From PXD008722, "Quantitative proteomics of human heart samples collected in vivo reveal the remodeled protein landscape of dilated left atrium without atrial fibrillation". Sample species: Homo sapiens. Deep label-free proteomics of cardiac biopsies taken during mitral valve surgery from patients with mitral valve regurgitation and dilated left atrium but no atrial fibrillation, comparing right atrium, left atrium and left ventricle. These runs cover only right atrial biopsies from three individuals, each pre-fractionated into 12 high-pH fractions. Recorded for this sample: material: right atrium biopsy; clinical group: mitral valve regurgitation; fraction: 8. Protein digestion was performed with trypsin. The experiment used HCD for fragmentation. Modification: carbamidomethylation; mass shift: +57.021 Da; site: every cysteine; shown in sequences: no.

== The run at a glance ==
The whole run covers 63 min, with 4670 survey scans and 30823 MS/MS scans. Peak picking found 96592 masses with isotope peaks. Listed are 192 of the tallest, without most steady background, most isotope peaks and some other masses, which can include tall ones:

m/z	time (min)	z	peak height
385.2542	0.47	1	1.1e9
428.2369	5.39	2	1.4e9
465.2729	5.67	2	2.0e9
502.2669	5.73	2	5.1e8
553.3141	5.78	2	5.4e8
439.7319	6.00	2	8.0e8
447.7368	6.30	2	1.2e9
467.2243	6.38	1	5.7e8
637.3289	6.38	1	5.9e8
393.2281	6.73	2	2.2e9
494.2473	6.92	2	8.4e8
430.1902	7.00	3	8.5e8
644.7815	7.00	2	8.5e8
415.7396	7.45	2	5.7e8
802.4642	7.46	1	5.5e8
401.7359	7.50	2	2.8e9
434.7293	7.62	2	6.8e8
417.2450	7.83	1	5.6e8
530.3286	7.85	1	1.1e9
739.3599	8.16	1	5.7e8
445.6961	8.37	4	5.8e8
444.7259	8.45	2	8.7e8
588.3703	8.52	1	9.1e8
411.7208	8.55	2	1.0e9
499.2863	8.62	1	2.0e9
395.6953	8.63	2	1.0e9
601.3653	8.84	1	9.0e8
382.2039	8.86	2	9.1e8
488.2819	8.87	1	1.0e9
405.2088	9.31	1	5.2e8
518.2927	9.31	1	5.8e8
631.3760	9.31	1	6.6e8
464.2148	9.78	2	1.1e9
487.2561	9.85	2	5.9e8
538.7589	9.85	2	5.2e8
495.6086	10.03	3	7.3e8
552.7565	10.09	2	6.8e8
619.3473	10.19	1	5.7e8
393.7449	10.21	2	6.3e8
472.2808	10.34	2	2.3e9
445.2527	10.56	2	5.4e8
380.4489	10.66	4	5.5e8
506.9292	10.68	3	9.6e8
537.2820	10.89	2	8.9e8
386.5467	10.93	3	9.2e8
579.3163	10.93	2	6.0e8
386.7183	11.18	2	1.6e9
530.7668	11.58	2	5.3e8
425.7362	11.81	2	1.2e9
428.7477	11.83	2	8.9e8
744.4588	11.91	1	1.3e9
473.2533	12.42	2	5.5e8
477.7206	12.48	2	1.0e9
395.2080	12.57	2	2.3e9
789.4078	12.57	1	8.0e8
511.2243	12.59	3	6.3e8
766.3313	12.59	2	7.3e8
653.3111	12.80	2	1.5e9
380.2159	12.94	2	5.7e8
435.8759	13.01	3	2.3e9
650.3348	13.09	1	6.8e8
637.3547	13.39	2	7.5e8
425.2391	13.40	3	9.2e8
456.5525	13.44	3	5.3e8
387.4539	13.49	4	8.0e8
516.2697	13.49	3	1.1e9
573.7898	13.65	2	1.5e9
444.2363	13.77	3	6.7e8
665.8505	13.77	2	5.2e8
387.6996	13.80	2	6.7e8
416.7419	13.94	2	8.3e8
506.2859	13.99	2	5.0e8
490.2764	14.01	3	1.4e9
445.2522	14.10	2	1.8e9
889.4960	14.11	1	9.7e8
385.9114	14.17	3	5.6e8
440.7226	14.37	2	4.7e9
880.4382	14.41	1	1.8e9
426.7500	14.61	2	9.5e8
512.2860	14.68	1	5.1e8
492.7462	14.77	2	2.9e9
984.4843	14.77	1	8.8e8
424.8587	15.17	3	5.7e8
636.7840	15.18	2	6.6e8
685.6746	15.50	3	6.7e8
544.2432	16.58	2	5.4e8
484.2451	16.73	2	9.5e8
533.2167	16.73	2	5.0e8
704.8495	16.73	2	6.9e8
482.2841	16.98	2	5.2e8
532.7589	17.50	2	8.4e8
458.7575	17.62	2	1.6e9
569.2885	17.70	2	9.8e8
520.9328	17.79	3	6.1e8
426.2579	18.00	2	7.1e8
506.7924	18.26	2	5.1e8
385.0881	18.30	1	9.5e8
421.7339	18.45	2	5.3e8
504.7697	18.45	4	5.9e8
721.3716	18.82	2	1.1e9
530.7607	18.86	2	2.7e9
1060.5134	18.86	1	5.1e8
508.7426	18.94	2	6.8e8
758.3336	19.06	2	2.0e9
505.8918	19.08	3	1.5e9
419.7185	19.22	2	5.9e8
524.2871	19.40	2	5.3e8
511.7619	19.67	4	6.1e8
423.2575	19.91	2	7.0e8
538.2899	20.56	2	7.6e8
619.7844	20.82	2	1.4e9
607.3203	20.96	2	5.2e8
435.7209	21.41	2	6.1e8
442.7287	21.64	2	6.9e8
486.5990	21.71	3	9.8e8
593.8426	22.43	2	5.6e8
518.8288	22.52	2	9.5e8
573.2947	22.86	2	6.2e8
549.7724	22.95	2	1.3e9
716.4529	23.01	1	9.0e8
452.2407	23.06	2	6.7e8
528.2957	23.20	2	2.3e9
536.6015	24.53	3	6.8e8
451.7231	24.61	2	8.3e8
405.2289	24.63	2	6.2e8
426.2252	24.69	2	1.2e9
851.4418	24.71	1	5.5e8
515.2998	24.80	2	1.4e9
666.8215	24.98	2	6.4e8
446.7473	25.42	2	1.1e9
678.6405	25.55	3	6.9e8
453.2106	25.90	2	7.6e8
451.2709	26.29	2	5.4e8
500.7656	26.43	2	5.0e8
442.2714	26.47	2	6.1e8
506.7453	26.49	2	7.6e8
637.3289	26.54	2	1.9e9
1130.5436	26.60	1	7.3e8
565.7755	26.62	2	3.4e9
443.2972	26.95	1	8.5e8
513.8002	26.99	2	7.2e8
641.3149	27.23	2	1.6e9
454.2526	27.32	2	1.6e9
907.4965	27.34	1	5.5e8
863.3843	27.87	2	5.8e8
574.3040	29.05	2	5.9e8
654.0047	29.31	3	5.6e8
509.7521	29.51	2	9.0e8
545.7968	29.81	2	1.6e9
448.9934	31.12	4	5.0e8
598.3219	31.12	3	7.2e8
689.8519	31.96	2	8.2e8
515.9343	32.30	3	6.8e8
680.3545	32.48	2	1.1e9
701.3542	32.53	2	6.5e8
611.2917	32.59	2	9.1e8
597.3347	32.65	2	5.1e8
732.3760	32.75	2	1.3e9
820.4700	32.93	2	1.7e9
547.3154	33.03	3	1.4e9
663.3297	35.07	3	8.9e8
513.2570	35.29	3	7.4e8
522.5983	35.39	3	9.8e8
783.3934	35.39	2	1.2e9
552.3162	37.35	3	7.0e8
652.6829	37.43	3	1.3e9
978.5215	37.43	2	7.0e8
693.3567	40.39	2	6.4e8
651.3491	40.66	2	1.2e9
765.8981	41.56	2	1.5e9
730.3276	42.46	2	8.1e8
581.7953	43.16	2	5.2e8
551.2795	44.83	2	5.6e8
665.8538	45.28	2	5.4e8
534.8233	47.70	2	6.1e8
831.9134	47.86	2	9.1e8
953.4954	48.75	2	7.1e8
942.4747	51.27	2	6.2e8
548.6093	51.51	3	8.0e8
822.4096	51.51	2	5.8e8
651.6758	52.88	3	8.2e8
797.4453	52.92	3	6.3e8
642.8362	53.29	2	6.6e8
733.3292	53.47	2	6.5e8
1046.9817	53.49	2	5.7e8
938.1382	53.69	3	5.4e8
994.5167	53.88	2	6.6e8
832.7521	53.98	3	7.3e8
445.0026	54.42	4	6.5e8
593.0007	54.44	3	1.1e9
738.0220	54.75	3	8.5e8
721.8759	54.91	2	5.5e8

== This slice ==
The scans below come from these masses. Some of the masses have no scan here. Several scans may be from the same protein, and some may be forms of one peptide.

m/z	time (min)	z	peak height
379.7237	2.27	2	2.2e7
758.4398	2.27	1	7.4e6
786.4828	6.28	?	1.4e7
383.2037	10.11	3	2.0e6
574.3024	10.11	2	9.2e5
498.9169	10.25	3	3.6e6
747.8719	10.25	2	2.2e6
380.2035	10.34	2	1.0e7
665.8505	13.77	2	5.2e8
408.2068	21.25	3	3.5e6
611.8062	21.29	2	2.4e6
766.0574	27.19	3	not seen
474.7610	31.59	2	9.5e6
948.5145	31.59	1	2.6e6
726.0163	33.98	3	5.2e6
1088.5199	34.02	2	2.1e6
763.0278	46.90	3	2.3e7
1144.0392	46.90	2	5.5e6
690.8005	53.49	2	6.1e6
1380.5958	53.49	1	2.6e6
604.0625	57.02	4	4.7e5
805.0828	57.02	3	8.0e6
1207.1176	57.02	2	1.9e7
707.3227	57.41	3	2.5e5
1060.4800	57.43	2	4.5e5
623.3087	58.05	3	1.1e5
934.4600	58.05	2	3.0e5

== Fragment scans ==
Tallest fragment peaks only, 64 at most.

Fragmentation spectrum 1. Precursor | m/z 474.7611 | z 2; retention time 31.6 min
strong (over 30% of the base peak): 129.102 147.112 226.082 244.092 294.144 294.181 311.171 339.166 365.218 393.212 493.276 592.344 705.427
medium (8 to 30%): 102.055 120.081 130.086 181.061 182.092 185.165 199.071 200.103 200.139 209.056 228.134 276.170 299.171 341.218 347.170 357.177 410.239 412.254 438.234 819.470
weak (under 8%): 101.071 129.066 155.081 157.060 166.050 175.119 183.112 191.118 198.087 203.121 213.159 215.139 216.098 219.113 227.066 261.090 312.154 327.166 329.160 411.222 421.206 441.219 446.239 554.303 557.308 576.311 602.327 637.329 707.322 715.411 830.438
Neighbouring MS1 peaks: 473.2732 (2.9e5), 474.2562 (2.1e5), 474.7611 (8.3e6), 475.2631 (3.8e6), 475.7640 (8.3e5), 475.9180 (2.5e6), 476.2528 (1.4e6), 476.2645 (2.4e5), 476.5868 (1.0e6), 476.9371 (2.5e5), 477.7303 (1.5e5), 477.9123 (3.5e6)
Suggested sequence: ENLVQAFK
Conf.: almost certain
Fragment matches:
y(1)+	147.112
y(2)+	294.181
y(3)+	365.218
y(4)+	493.276
y(5)+	592.344
y(6)+	705.427
y(7)+	819.470
y(7)++	410.239
b(2)+	244.092
b(3)+	357.177
y(1)-H2O+	129.102
y(1)-NH3+	130.086
y(2)-H2O+	276.170
b(2)-H2O+	226.082
b(2)-NH3+	227.066
b(3)-H2O+	339.166
b(4)-H2O+	438.234
b(6)-H2O+	637.329
a(1)+	102.055
a(2)+	216.098
int(LV-CO)	185.165
int(AF-CO)	191.118
int(QA)	200.103
int(NL-CO)	200.139
int(LV)	213.159
int(AF)	219.113
int(NL)	228.134
int(VQA)	299.171
int(LVQ)	341.218
int(QAF)	347.170
int(LVQA)	412.254
int(VQAF)	446.239
imm. Q	101.071
imm. F	120.081

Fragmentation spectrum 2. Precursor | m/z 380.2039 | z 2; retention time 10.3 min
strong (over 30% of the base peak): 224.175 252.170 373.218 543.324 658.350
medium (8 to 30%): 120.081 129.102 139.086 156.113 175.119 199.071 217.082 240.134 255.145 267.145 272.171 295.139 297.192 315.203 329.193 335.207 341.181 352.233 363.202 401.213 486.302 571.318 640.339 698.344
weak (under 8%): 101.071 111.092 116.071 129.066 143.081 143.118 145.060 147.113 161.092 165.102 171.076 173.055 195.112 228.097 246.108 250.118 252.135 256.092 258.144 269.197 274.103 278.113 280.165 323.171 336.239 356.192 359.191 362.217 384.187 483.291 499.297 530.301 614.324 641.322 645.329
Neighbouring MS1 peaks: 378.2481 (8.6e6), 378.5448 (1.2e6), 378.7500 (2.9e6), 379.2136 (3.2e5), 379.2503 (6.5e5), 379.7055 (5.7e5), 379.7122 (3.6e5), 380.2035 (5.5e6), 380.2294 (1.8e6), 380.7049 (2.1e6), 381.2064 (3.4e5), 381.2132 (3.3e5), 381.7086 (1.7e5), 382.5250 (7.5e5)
Suggested sequence: TN[Deamidated]GITPR
Conf.: almost certain
Fragment matches:
y(1)+	175.119
y(2)+	272.171
y(3)+	373.218
y(4)+	486.302
y(5)+	543.324
y(6)+	658.350
b(2)+	217.082
b(3)+	274.103
y(2)-NH3+	255.145
y(3)-NH3+	356.192
y(6)-H2O+	640.339
y(6)-NH3+	641.322
b(2)-H2O+	199.071
b(3)-H2O+	256.092
a(3)+	246.108

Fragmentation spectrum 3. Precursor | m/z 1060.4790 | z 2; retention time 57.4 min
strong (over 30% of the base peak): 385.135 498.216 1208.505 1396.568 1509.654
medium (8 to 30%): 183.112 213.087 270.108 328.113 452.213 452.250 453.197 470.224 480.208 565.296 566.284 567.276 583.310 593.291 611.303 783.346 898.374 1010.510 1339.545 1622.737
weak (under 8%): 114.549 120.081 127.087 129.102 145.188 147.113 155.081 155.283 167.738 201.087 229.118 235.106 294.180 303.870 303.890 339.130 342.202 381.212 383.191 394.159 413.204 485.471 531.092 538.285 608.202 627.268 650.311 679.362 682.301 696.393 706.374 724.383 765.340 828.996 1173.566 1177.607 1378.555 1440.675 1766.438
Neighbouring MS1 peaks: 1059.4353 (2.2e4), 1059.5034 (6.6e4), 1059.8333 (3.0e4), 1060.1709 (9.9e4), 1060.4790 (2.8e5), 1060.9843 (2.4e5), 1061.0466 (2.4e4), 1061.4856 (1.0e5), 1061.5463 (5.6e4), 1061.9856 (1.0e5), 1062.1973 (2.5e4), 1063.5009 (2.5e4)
Suggested sequence: GPDDILLGMFYDTDDASFK
Conf.: almost certain
Fragment matches:
y(1)+	147.113
y(2)+	294.180
y(3)+	381.212
y(4)+	452.250
y(5)+	567.276
y(6)+	682.301
y(7)+	783.346
y(8)+	898.374
y(10)+	1208.505
y(11)+	1339.545
y(12)+	1396.568
y(13)+	1509.654
y(14)+	1622.737
b(2)+	155.081
b(3)+	270.108
b(4)+	385.135
b(5)+	498.216
b(6)+	611.303
b(7)+	724.383
y(1)-H2O+	129.102
y(7)-H2O+	765.340
y(12)-H2O+	1378.555
b(5)-H2O+	480.208
b(6)-H2O+	593.291
b(7)-H2O+	706.374
a(2)+	127.087
a(5)+	470.224
a(6)+	583.310
a(7)+	696.393
int(PD)	213.087
int(DI)	229.118
int(SF)	235.106
int(PDD)	328.113
int(DIL)	342.202
imm. F	120.081

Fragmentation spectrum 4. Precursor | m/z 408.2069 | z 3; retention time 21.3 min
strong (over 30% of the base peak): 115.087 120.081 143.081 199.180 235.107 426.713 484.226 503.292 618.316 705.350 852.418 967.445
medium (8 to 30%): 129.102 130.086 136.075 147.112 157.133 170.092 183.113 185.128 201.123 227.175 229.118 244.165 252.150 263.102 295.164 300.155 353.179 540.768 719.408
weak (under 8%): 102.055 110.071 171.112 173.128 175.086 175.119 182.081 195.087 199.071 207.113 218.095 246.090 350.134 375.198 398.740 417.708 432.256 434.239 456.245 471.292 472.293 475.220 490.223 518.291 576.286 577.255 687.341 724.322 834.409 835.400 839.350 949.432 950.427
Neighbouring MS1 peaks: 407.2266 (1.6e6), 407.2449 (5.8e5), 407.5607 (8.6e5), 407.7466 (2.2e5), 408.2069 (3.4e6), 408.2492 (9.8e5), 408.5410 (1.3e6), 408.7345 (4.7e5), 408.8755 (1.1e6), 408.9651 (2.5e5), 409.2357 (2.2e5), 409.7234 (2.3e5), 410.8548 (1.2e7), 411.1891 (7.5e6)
Suggested sequence: AALDFSDAREK
Conf.: almost certain
Fragment matches:
y(1)+	147.112
y(3)+	432.256
y(4)+	503.292
y(4)++	252.150
y(5)+	618.316
y(6)+	705.350
y(6)++	353.179
y(7)+	852.418
y(7)++	426.713
y(8)+	967.445
y(8)++	484.226
y(9)++	540.768
y(10)++	576.286
b(2)+	143.081
y(1)-H2O+	129.102
y(1)-NH3+	130.086
y(6)-H2O+	687.341
y(7)-H2O+	834.409
y(7)-NH3+	835.400
y(7)-H2O++	417.708
y(8)-H2O+	949.432
y(8)-NH3+	950.427
y(8)-H2O++	475.220
a(2)+	115.087
int(AL-CO)	157.133
int(AL)	185.128
int(LD-CO)	201.123
int(FS-CO)	207.113
int(LD)	229.118
int(FS)	235.107
int(DF)	263.102
int(ALD)	300.155
int(DFS)	350.134
imm. E	102.055
imm. F	120.081

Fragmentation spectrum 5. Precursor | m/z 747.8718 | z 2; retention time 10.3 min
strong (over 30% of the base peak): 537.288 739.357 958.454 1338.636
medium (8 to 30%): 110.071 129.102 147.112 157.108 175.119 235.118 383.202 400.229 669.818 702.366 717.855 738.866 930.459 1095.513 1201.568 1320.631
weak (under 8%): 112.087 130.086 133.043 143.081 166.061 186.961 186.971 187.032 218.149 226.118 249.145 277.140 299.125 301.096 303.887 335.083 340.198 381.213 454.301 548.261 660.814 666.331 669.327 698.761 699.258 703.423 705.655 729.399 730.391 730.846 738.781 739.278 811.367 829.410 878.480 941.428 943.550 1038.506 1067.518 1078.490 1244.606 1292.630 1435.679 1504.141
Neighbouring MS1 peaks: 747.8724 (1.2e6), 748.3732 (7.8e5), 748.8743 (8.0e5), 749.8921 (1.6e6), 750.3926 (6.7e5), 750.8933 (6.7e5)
Suggested sequence: RHYCLVEHPQR
Conf.: almost certain
Fragment matches:
y(1)+	175.119
y(3)+	400.229
y(4)+	537.288
y(5)+	666.331
y(6)++	383.202
y(7)+	878.480
y(8)+	1038.506
y(9)+	1201.568
y(10)+	1338.636
y(10)++	669.818
b(6)+	829.410
b(7)+	958.454
b(8)+	1095.513
b(8)++	548.261
b(10)+	1320.631
b(10)++	660.814
y(1)-H2O+	157.108
b(2)-NH3+	277.140
b(7)-NH3+	941.428
b(8)-NH3+	1078.490
a(7)+	930.459
a(8)+	1067.518
a(10)+	1292.630
parent-H2O++	738.866
parent-NH3++	739.357
int(PQ)	226.118
int(HP)	235.118
imm. H	110.071
imm. R-NH3	112.087
imm. C(cam)	133.043

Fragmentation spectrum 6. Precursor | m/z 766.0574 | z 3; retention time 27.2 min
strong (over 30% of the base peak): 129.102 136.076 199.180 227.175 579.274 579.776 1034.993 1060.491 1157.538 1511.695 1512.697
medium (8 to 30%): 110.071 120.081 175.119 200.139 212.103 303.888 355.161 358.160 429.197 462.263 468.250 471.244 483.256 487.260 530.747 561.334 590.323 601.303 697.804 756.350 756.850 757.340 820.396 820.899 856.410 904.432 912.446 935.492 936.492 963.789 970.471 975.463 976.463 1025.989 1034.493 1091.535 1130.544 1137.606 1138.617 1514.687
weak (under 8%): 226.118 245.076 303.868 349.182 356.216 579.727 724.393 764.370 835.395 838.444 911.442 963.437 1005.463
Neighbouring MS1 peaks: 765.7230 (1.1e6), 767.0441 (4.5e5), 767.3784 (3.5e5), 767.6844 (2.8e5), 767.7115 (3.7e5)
Suggested sequence: LIEDLAKPGAEPPEEDEGTKR picked at isotope +2
Conf.: almost certain
Fragment matches:
y(1)+	175.119
y(5)+	590.323
y(8)+	963.437
y(9)+	1060.491
y(9)++	530.747
y(10)+	1157.538
y(10)++	579.274
y(14)+	1511.695
y(14)++	756.350
y(15)++	820.396
y(19)++	1034.493
b(2)+	227.175
b(3)+	356.216
b(4)+	471.244
b(11)+	1137.606
y(19)-NH3++	1025.989
a(2)+	199.180
int(PGA)	226.118
int(PGAE)	355.161
int(IED)	358.160
int(EDLA)	429.197
y(10)++ 13C	579.776
y(14)++ 13C	756.850
y(15)++ 13C	820.899
y(19)++ 13C	1034.993
b(11)+ 13C	1138.617
y(14)+ 13C	1512.697

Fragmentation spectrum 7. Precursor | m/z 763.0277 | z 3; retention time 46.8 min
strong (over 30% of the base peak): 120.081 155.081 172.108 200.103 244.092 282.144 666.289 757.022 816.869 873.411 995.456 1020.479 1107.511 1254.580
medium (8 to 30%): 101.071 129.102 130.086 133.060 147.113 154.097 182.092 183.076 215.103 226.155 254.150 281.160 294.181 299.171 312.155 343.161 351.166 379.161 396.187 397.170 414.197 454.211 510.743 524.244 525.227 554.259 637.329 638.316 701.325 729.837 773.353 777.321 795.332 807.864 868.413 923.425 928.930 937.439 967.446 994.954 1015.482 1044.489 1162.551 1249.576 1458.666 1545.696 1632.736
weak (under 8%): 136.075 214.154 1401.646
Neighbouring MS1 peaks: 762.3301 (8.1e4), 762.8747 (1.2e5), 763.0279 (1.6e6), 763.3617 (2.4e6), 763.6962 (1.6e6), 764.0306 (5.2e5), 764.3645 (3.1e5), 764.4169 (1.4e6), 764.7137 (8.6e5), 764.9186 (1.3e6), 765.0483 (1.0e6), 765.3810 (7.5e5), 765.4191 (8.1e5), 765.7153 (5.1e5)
Suggested sequence: QAVDQISSGFFSPKEPDCFK
Conf.: almost certain
Fragment matches:
y(1)+	147.113
y(2)+	294.181
y(3)+	454.211
y(5)+	666.289
y(6)+	795.332
y(7)+	923.425
y(8)+	1020.479
y(8)++	510.743
y(9)+	1107.511
y(9)++	554.259
y(10)+	1254.580
y(11)+	1401.646
y(11)++	701.325
y(12)+	1458.666
y(12)++	729.837
y(13)+	1545.696
y(13)++	773.353
y(14)+	1632.736
y(14)++	816.869
y(15)++	873.411
y(16)++	937.439
y(17)++	994.954
y(18)++	1044.489
b(2)+	200.103
b(3)+	299.171
b(4)+	414.197
y(1)-H2O+	129.102
y(1)-NH3+	130.086
y(6)-H2O+	777.321
y(14)-H2O++	807.864
y(16)-NH3++	928.930
b(2)-H2O+	182.092
b(2)-NH3+	183.076
b(3)-H2O+	281.160
b(3)-NH3+	282.144
b(4)-H2O+	396.187
b(4)-NH3+	397.170
b(5)-H2O+	524.244
b(5)-NH3+	525.227
b(6)-H2O+	637.329
b(6)-NH3+	638.316
b(9)-H2O+	868.413
b(10)-H2O+	1015.482
b(11)-H2O+	1162.551
b(12)-H2O+	1249.576
a(1)+	101.071
a(2)+	172.108
parent-H2O+++	757.022
int(VD)	215.103
int(PK)	226.155
int(DQ)	244.092
int(VDQ)	343.161
int(SSGF)	379.161
imm. F	120.081
y(17)++ 13C	995.456

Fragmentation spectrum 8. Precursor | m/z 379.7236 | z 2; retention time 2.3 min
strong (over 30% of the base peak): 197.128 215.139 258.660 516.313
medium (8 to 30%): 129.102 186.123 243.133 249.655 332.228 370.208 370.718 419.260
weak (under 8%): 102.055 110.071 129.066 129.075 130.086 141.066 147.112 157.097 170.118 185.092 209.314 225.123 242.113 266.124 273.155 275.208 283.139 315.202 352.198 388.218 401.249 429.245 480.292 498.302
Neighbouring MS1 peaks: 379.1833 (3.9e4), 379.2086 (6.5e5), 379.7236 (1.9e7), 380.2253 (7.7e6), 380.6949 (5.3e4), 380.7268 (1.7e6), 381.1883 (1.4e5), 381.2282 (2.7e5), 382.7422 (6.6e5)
Suggested sequence: ELPSGKK
Conf.: almost certain
Fragment matches:
y(1)+	147.112
y(2)+	275.208
y(3)+	332.228
y(4)+	419.260
y(5)+	516.313
y(5)++	258.660
y(6)++	315.202
b(2)+	243.133
y(1)-H2O+	129.102
y(1)-NH3+	130.086
y(4)-H2O+	401.249
y(5)-H2O+	498.302
y(5)-H2O++	249.655
b(2)-H2O+	225.123
a(1)+	102.055
a(2)+	215.139
parent-H2O++	370.718
int(PS-CO)	157.097
int(PS)	185.092
int(GK)	186.123
int(PSG)	242.113
int(SGK)	273.155
int(PSGK)	370.208

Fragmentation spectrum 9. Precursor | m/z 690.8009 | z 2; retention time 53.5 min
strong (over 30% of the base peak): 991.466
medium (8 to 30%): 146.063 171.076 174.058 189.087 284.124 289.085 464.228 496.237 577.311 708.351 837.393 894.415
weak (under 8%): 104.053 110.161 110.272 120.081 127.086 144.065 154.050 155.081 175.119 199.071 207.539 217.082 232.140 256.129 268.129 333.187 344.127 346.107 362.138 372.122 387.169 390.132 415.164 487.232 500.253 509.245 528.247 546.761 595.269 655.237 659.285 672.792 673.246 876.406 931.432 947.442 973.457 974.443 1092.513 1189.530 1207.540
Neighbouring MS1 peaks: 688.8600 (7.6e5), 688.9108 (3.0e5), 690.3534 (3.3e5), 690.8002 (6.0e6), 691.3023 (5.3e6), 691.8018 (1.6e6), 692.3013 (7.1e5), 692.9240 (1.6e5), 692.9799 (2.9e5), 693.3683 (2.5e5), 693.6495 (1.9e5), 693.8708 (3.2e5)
Suggested sequence: [Acetyl]-MDTPGEMLMTGR
Conf.: almost certain
Fragment matches:
y(1)+	175.119
y(2)+	232.140
y(3)+	333.187
y(4)+	464.228
y(5)+	577.311
y(6)+	708.351
y(7)+	837.393
y(8)+	894.415
y(9)+	991.466
y(9)++	496.237
y(10)+	1092.513
y(10)++	546.761
y(11)+	1207.540
b(1)+	174.058
b(2)+	289.085
b(3)+	390.132
b(6)+	673.246
y(8)-H2O+	876.406
y(9)-H2O+	973.457
y(9)-NH3+	974.443
y(9)-H2O++	487.232
y(11)-H2O+	1189.530
y(11)-H2O++	595.269
b(3)-H2O+	372.122
b(6)-H2O+	655.237
a(1)+	146.063
a(3)+	362.138
int(PG-CO)	127.086
int(PG)	155.081
int(DT-CO)	189.087
int(DT-H2O)	199.071
int(DT)	217.082
int(TPG)	256.129
int(PGE)	284.124
int(PGEM)	415.164
int(PGEML)	528.247
int(PGEMLM)	659.285
imm. M	104.053

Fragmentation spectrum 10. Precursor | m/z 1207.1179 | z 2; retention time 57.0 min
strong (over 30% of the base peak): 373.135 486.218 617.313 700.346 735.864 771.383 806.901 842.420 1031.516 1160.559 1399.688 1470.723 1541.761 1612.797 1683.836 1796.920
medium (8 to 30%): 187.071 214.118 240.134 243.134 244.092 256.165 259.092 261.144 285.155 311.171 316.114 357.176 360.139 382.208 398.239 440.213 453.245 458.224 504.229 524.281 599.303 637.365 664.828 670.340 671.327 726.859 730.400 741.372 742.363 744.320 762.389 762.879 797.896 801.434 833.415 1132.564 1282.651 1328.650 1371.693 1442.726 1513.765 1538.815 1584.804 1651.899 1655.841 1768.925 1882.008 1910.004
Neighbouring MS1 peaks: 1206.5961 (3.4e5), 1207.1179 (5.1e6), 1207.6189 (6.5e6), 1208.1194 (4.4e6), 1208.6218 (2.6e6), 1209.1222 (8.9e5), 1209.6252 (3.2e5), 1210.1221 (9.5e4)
Suggested sequence: SLTEEMALREPAAAAAALLGGEEI
Conf.: almost certain
Fragment matches:
y(2)+	261.144
y(5)+	504.229
y(6)+	617.313
y(7)+	730.400
y(8)+	801.434
y(16)+	1538.815
y(17)+	1651.899
b(9)+	1031.516
b(10)+	1160.559
b(12)+	1328.650
b(12)++	664.828
b(13)+	1399.688
b(13)++	700.346
b(14)+	1470.723
b(14)++	735.864
b(15)+	1541.761
b(15)++	771.383
b(16)+	1612.797
b(16)++	806.901
b(17)+	1683.836
b(17)++	842.420
b(18)+	1796.920
b(19)+	1910.004
y(2)-H2O+	243.134
y(5)-H2O+	486.218
y(6)-H2O+	599.303
b(7)-H2O+	744.320
b(14)-H2O++	726.859
b(16)-H2O++	797.896
b(17)-H2O++	833.415
b(23)-H2O++	1132.564
a(13)+	1371.693
a(14)+	1442.726
a(15)+	1513.765
a(16)+	1584.804
a(17)+	1655.841
a(18)+	1768.925
a(19)+	1882.008
int(GE)	187.071
int(AAA)	214.118
int(PAA)	240.134
int(GGE)	244.092
int(AAL)	256.165
int(EE)	259.092
int(AAAA)	285.155
int(PAAA)	311.171
int(GEE)	316.114
int(LGGE)	357.176
int(TEE)	360.139
int(GGEE)	373.135
int(PAAAA)	382.208
int(PAAAAA)	453.245

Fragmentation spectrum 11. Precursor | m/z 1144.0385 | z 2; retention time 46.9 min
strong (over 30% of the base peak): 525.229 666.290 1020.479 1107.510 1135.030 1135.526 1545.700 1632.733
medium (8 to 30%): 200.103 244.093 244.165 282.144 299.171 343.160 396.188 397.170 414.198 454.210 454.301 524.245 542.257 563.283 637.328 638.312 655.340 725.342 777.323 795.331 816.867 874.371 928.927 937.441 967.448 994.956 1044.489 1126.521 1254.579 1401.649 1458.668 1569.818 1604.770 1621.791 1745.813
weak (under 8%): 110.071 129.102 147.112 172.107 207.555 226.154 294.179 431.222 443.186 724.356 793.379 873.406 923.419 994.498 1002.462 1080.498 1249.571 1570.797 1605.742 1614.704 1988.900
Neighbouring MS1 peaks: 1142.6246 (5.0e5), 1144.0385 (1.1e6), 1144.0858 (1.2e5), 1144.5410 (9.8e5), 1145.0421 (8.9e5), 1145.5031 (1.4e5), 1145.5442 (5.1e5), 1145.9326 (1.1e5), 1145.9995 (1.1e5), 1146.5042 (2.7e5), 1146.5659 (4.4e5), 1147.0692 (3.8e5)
Same neutral mass as scan 7, in a different charge state and at about the same time. The peaks in common include scan 7's y(12)+, y(13)+, y(14)+, y(14)++, y(15)++, y(16)++, y(17)++ and y(18)++.
Suggested sequence: QAVDQISSGFFSPKEPDCFK
Conf.: almost certain
Fragment matches:
y(1)+	147.112
y(2)+	294.179
y(3)+	454.210
y(5)+	666.290
y(6)+	795.331
y(7)+	923.419
y(8)+	1020.479
y(9)+	1107.510
y(10)+	1254.579
y(11)+	1401.649
y(12)+	1458.668
y(13)+	1545.700
y(14)+	1632.733
y(14)++	816.867
y(15)+	1745.813
y(15)++	873.406
y(16)++	937.441
y(17)+	1988.900
y(17)++	994.956
y(18)++	1044.489
b(2)+	200.103
b(3)+	299.171
b(4)+	414.198
b(5)+	542.257
b(6)+	655.340
b(15)+	1621.791
y(1)-H2O+	129.102
y(6)-H2O+	777.323
y(8)-H2O+	1002.462
y(16)-NH3++	928.927
b(3)-NH3+	282.144
b(4)-H2O+	396.188
b(4)-NH3+	397.170
b(5)-H2O+	524.245
b(5)-NH3+	525.229
b(6)-H2O+	637.328
b(6)-NH3+	638.312
b(7)-H2O+	724.356
b(7)-NH3+	725.342
b(12)-H2O+	1249.571
a(2)+	172.107
parent-H2O++	1135.030
parent-NH3++	1135.526
int(PK)	226.154
int(DQ)	244.093
int(VDQ)	343.160

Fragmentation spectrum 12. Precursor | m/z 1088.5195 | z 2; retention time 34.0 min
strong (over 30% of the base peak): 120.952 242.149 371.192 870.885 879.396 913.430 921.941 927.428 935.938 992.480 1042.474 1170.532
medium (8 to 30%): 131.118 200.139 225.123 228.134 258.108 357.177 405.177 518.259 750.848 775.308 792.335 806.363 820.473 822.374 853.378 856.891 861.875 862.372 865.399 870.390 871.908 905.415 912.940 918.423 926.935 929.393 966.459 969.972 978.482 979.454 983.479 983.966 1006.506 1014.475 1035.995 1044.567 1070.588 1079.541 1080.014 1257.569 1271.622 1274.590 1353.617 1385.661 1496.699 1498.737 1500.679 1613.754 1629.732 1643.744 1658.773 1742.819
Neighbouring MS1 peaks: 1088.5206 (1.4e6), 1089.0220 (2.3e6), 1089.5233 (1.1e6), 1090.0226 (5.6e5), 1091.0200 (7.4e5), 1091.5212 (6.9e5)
Suggested sequence: IQEFCNLHQSKEENLISS
Conf.: almost certain
Fragment matches:
y(9)+	1006.506
y(11)+	1271.622
y(13)+	1498.737
y(14)+	1658.773
b(2)+	242.149
b(3)+	371.192
b(4)+	518.259
b(6)+	792.335
b(7)+	905.415
b(8)+	1042.474
b(9)+	1170.532
b(10)+	1257.569
b(11)+	1385.661
b(13)+	1643.744
b(13)++	822.374
b(14)++	879.396
b(15)++	935.938
b(16)++	992.480
b(17)++	1035.995
b(2)-NH3+	225.123
b(6)-NH3+	775.308
b(12)-H2O+	1496.699
b(14)-H2O++	870.390
b(14)-NH3++	870.885
b(15)-H2O++	926.935
b(15)-NH3++	927.428
b(16)-H2O++	983.479
b(16)-NH3++	983.966
a(8)+	1014.475
parent-NH3++	1080.014
int(NL-CO)	200.139
int(NL)	228.134
int(QE)	258.108
int(ENL)	357.177
int(QEF)	405.177

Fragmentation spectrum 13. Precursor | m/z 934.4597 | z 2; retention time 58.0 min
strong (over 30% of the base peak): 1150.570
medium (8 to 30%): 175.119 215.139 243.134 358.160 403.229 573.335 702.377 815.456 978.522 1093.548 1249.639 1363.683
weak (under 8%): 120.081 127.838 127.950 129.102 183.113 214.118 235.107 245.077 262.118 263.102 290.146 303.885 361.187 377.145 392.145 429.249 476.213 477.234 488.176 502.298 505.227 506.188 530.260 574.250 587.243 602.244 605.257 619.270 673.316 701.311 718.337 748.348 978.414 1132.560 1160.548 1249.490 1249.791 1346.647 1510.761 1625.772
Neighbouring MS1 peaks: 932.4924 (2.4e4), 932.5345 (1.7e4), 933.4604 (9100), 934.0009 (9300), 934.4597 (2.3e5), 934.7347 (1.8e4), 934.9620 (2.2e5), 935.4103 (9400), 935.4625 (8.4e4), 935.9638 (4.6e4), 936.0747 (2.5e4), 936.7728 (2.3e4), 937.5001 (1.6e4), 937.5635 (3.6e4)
Suggested sequence: LQ[Deamidated]DFNVGDYIEAVLDR
Conf.: almost certain
Fragment matches:
y(1)+	175.119
y(2)+	290.146
y(3)+	403.229
y(4)+	502.298
y(5)+	573.335
y(6)+	702.377
y(7)+	815.456
y(8)+	978.522
y(9)+	1093.548
y(10)+	1150.570
y(11)+	1249.639
y(12)+	1363.683
y(13)+	1510.761
y(14)+	1625.772
b(2)+	243.134
b(3)+	358.160
b(4)+	505.227
b(5)+	619.270
b(6)+	718.337
y(10)-H2O+	1132.560
y(12)-NH3+	1346.647
b(5)-NH3+	602.244
b(6)-NH3+	701.311
a(2)+	215.139
a(4)+	477.234
int(NV)	214.118
int(DF-CO)	235.107
int(Q[Deamidated]D)	245.077
int(FN)	262.118
int(DF)	263.102
int(FNV)	361.187
int(DFN)	377.145
int(Q[Deamidated]DF)	392.145
int(DFNV)	476.213
int(Q[Deamidated]DFN)	506.188
imm. F	120.081

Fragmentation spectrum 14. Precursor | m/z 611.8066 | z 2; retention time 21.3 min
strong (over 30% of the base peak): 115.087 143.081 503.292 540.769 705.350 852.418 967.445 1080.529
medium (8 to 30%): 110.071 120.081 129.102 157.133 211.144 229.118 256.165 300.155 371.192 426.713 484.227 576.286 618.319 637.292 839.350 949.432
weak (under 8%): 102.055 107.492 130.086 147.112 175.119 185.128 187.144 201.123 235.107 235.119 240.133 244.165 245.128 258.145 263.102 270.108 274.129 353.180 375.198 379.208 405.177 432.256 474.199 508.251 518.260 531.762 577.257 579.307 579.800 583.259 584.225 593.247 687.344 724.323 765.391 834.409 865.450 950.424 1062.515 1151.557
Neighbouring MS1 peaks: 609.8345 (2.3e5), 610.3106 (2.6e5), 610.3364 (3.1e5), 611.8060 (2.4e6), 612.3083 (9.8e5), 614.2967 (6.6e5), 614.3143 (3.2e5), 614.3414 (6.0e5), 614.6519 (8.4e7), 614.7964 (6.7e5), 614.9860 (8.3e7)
The same neutral mass as scan 4, in a different charge state and at about the same time. Recurring here: that scan's y(6)+, y(6)++, y(7)+, y(7)++, y(8)+, y(8)++, y(9)++ and y(10)++.
Suggested sequence: AALDFSDAREK
Conf.: almost certain
Fragment matches:
y(1)+	147.112
y(3)+	432.256
y(4)+	503.292
y(5)+	618.319
y(6)+	705.350
y(6)++	353.180
y(7)+	852.418
y(7)++	426.713
y(8)+	967.445
y(8)++	484.227
y(9)+	1080.529
y(9)++	540.769
y(10)+	1151.557
y(10)++	576.286
b(2)+	143.081
b(3)+	256.165
b(4)+	371.192
b(5)+	518.260
y(1)-H2O+	129.102
y(1)-NH3+	130.086
y(2)-H2O+	258.145
y(6)-H2O+	687.344
y(7)-H2O+	834.409
y(8)-H2O+	949.432
y(8)-NH3+	950.424
y(9)-H2O+	1062.515
y(9)-H2O++	531.762
a(2)+	115.087
int(AL-CO)	157.133
int(AL)	185.128
int(LD-CO)	201.123
int(LD)	229.118
int(FS)	235.107
int(DF)	263.102
int(ALD)	300.155
imm. E	102.055
imm. F	120.081

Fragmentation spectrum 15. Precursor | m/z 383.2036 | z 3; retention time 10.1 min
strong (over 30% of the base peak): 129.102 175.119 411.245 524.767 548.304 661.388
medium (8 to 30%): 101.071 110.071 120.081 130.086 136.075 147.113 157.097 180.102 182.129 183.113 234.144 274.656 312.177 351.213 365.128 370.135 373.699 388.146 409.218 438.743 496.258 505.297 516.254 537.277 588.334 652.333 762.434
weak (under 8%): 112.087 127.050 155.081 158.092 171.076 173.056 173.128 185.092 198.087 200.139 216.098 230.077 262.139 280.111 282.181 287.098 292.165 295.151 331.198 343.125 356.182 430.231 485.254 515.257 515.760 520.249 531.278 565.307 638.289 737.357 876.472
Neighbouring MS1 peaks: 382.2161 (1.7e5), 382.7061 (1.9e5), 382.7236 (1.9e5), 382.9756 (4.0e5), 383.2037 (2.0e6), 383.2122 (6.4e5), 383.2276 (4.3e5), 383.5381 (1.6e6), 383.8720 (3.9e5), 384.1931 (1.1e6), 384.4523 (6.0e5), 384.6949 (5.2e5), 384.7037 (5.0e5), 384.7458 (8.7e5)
Suggested sequence: VGN[Deamidated]NTIHVHR
Conf.: almost certain
Fragment matches:
y(1)+	175.119
y(2)+	312.177
y(3)+	411.245
y(4)+	548.304
y(4)++	274.656
y(5)+	661.388
y(5)++	331.198
y(6)+	762.434
y(7)+	876.472
y(7)++	438.743
y(8)++	496.258
y(9)++	524.767
b(2)+	157.097
b(7)+	737.357
y(1)-NH3+	158.092
y(2)-NH3+	295.151
y(4)-NH3+	531.278
y(7)-NH3++	430.231
y(9)-H2O++	515.760
y(9)-NH3++	516.254
a(2)+	129.102
int(GN[Deamidated])	173.056
int(NT-H2O)	198.087
int(NT)	216.098
int(N[Deamidated]N)	230.077
int(GN[Deamidated]N)	287.098
int(GN[Deamidated]NT)	388.146
imm. H	110.071
imm. R-NH3	112.087

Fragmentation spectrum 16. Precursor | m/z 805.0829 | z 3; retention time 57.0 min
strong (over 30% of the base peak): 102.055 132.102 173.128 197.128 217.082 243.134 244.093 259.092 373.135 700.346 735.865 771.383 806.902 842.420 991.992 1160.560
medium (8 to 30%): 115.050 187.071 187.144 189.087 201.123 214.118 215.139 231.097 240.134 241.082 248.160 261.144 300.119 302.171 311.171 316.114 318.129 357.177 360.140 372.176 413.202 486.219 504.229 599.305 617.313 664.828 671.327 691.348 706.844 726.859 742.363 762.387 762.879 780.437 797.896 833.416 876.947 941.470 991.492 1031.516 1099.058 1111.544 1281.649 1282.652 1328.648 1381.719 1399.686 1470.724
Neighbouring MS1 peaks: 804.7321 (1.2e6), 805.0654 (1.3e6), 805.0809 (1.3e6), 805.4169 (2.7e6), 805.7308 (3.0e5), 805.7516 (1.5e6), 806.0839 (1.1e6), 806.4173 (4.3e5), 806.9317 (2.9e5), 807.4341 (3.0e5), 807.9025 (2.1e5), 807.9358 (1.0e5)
The same neutral mass as scan 10, in a different charge state and at about the same time. Recurring here: that scan's b(14)+, b(14)++, b(15)++, b(16)++, b(17)++, y(2)+, y(5)+ and y(6)+.
Suggested sequence: SLTEEMALREPAAAAAALLGGEEI
Conf.: almost certain
Fragment matches:
y(1)+	132.102
y(2)+	261.144
y(5)+	504.229
y(6)+	617.313
b(2)+	201.123
b(3)+	302.171
b(9)+	1031.516
b(10)+	1160.560
b(12)+	1328.648
b(12)++	664.828
b(13)+	1399.686
b(13)++	700.346
b(14)+	1470.724
b(14)++	735.865
b(15)++	771.383
b(16)++	806.902
b(17)++	842.420
y(2)-H2O+	243.134
y(3)-H2O+	372.176
y(5)-H2O+	486.219
y(6)-H2O+	599.305
b(4)-H2O+	413.202
b(13)-H2O++	691.348
b(14)-H2O++	726.859
b(16)-H2O++	797.896
b(17)-H2O++	833.416
a(2)+	173.128
int(GG)	115.050
int(GE)	187.071
int(LT-CO)	187.144
int(LT-H2O)	197.128
int(AAA)	214.118
int(LT)	215.139
int(TE)	231.097
int(PAA)	240.134
int(EE-H2O)	241.082
int(GGE)	244.093
int(EE)	259.092
int(PAAA)	311.171
int(GEE)	316.114
int(LGGE)	357.177
int(TEE)	360.140
int(GGEE)	373.135
imm. E	102.055

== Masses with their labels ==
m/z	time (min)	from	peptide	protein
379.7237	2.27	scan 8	ELPSGKK	PRDX6 (or a close relative)
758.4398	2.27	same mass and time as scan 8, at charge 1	ELPSGKK	PRDX6 (or a close relative)
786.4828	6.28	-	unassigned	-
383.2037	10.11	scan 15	VGN[Deamidated]NTIHVHR	DKK3
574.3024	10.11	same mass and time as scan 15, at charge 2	VGN[Deamidated]NTIHVHR	DKK3
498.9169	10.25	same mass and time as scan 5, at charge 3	RHYCLVEHPQR	RYR2
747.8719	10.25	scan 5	RHYCLVEHPQR	RYR2
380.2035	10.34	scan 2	TN[Deamidated]GITPR	PYGB (or a close relative)
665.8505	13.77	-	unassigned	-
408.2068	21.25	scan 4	AALDFSDAREK	RYR2
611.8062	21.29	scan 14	AALDFSDAREK	RYR2
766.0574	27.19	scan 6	LIEDLAKPGAEPPEEDEGTKR picked at isotope +2	RYR2
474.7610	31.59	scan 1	ENLVQAFK	DMAC2L
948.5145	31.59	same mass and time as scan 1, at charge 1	ENLVQAFK	DMAC2L
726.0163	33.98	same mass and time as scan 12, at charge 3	IQEFCNLHQSKEENLISS	NUBP1
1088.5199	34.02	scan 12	IQEFCNLHQSKEENLISS	NUBP1
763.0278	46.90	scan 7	QAVDQISSGFFSPKEPDCFK	PYGB
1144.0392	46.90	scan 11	QAVDQISSGFFSPKEPDCFK	PYGB
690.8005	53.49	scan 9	[Acetyl]-MDTPGEMLMTGR	MYLK3
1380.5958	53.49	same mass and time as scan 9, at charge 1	[Acetyl]-MDTPGEMLMTGR	MYLK3
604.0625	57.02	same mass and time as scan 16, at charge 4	SLTEEMALREPAAAAAALLGGEEI	DKK3
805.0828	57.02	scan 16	SLTEEMALREPAAAAAALLGGEEI	DKK3
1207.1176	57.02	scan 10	SLTEEMALREPAAAAAALLGGEEI	DKK3
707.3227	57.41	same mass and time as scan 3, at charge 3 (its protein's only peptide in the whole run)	GPDDILLGMFYDTDDASFK	CD302 (or a close relative) (rests on one peptide)
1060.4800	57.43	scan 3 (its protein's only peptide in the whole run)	GPDDILLGMFYDTDDASFK	CD302 (or a close relative) (rests on one peptide)
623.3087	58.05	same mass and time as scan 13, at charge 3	LQ[Deamidated]DFNVGDYIEAVLDR	PYGB
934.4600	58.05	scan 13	LQ[Deamidated]DFNVGDYIEAVLDR	PYGB

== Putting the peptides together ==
- Scans 2, 7, 11 and 13: 3 peptides of Glycogen phosphorylase, brain form (PYGB, P11216). These scans cover residues 255-270, 484-490 and 741-760 of its 843 residues. 1 of the peptides could also come from a close relative.
- Scans 4, 5, 6 and 14: 3 peptides of Ryanodine receptor 2 (RYR2, Q92736). These scans cover residues 3571-3581, 3640-3660 and 4675-4685 of its 4967 residues.
- Scans 10, 15 and 16: 2 peptides of Dickkopf-related protein 3 (DKK3, Q9UBP4). These scans cover residues 104-113 and 327-350 of its 350 residues.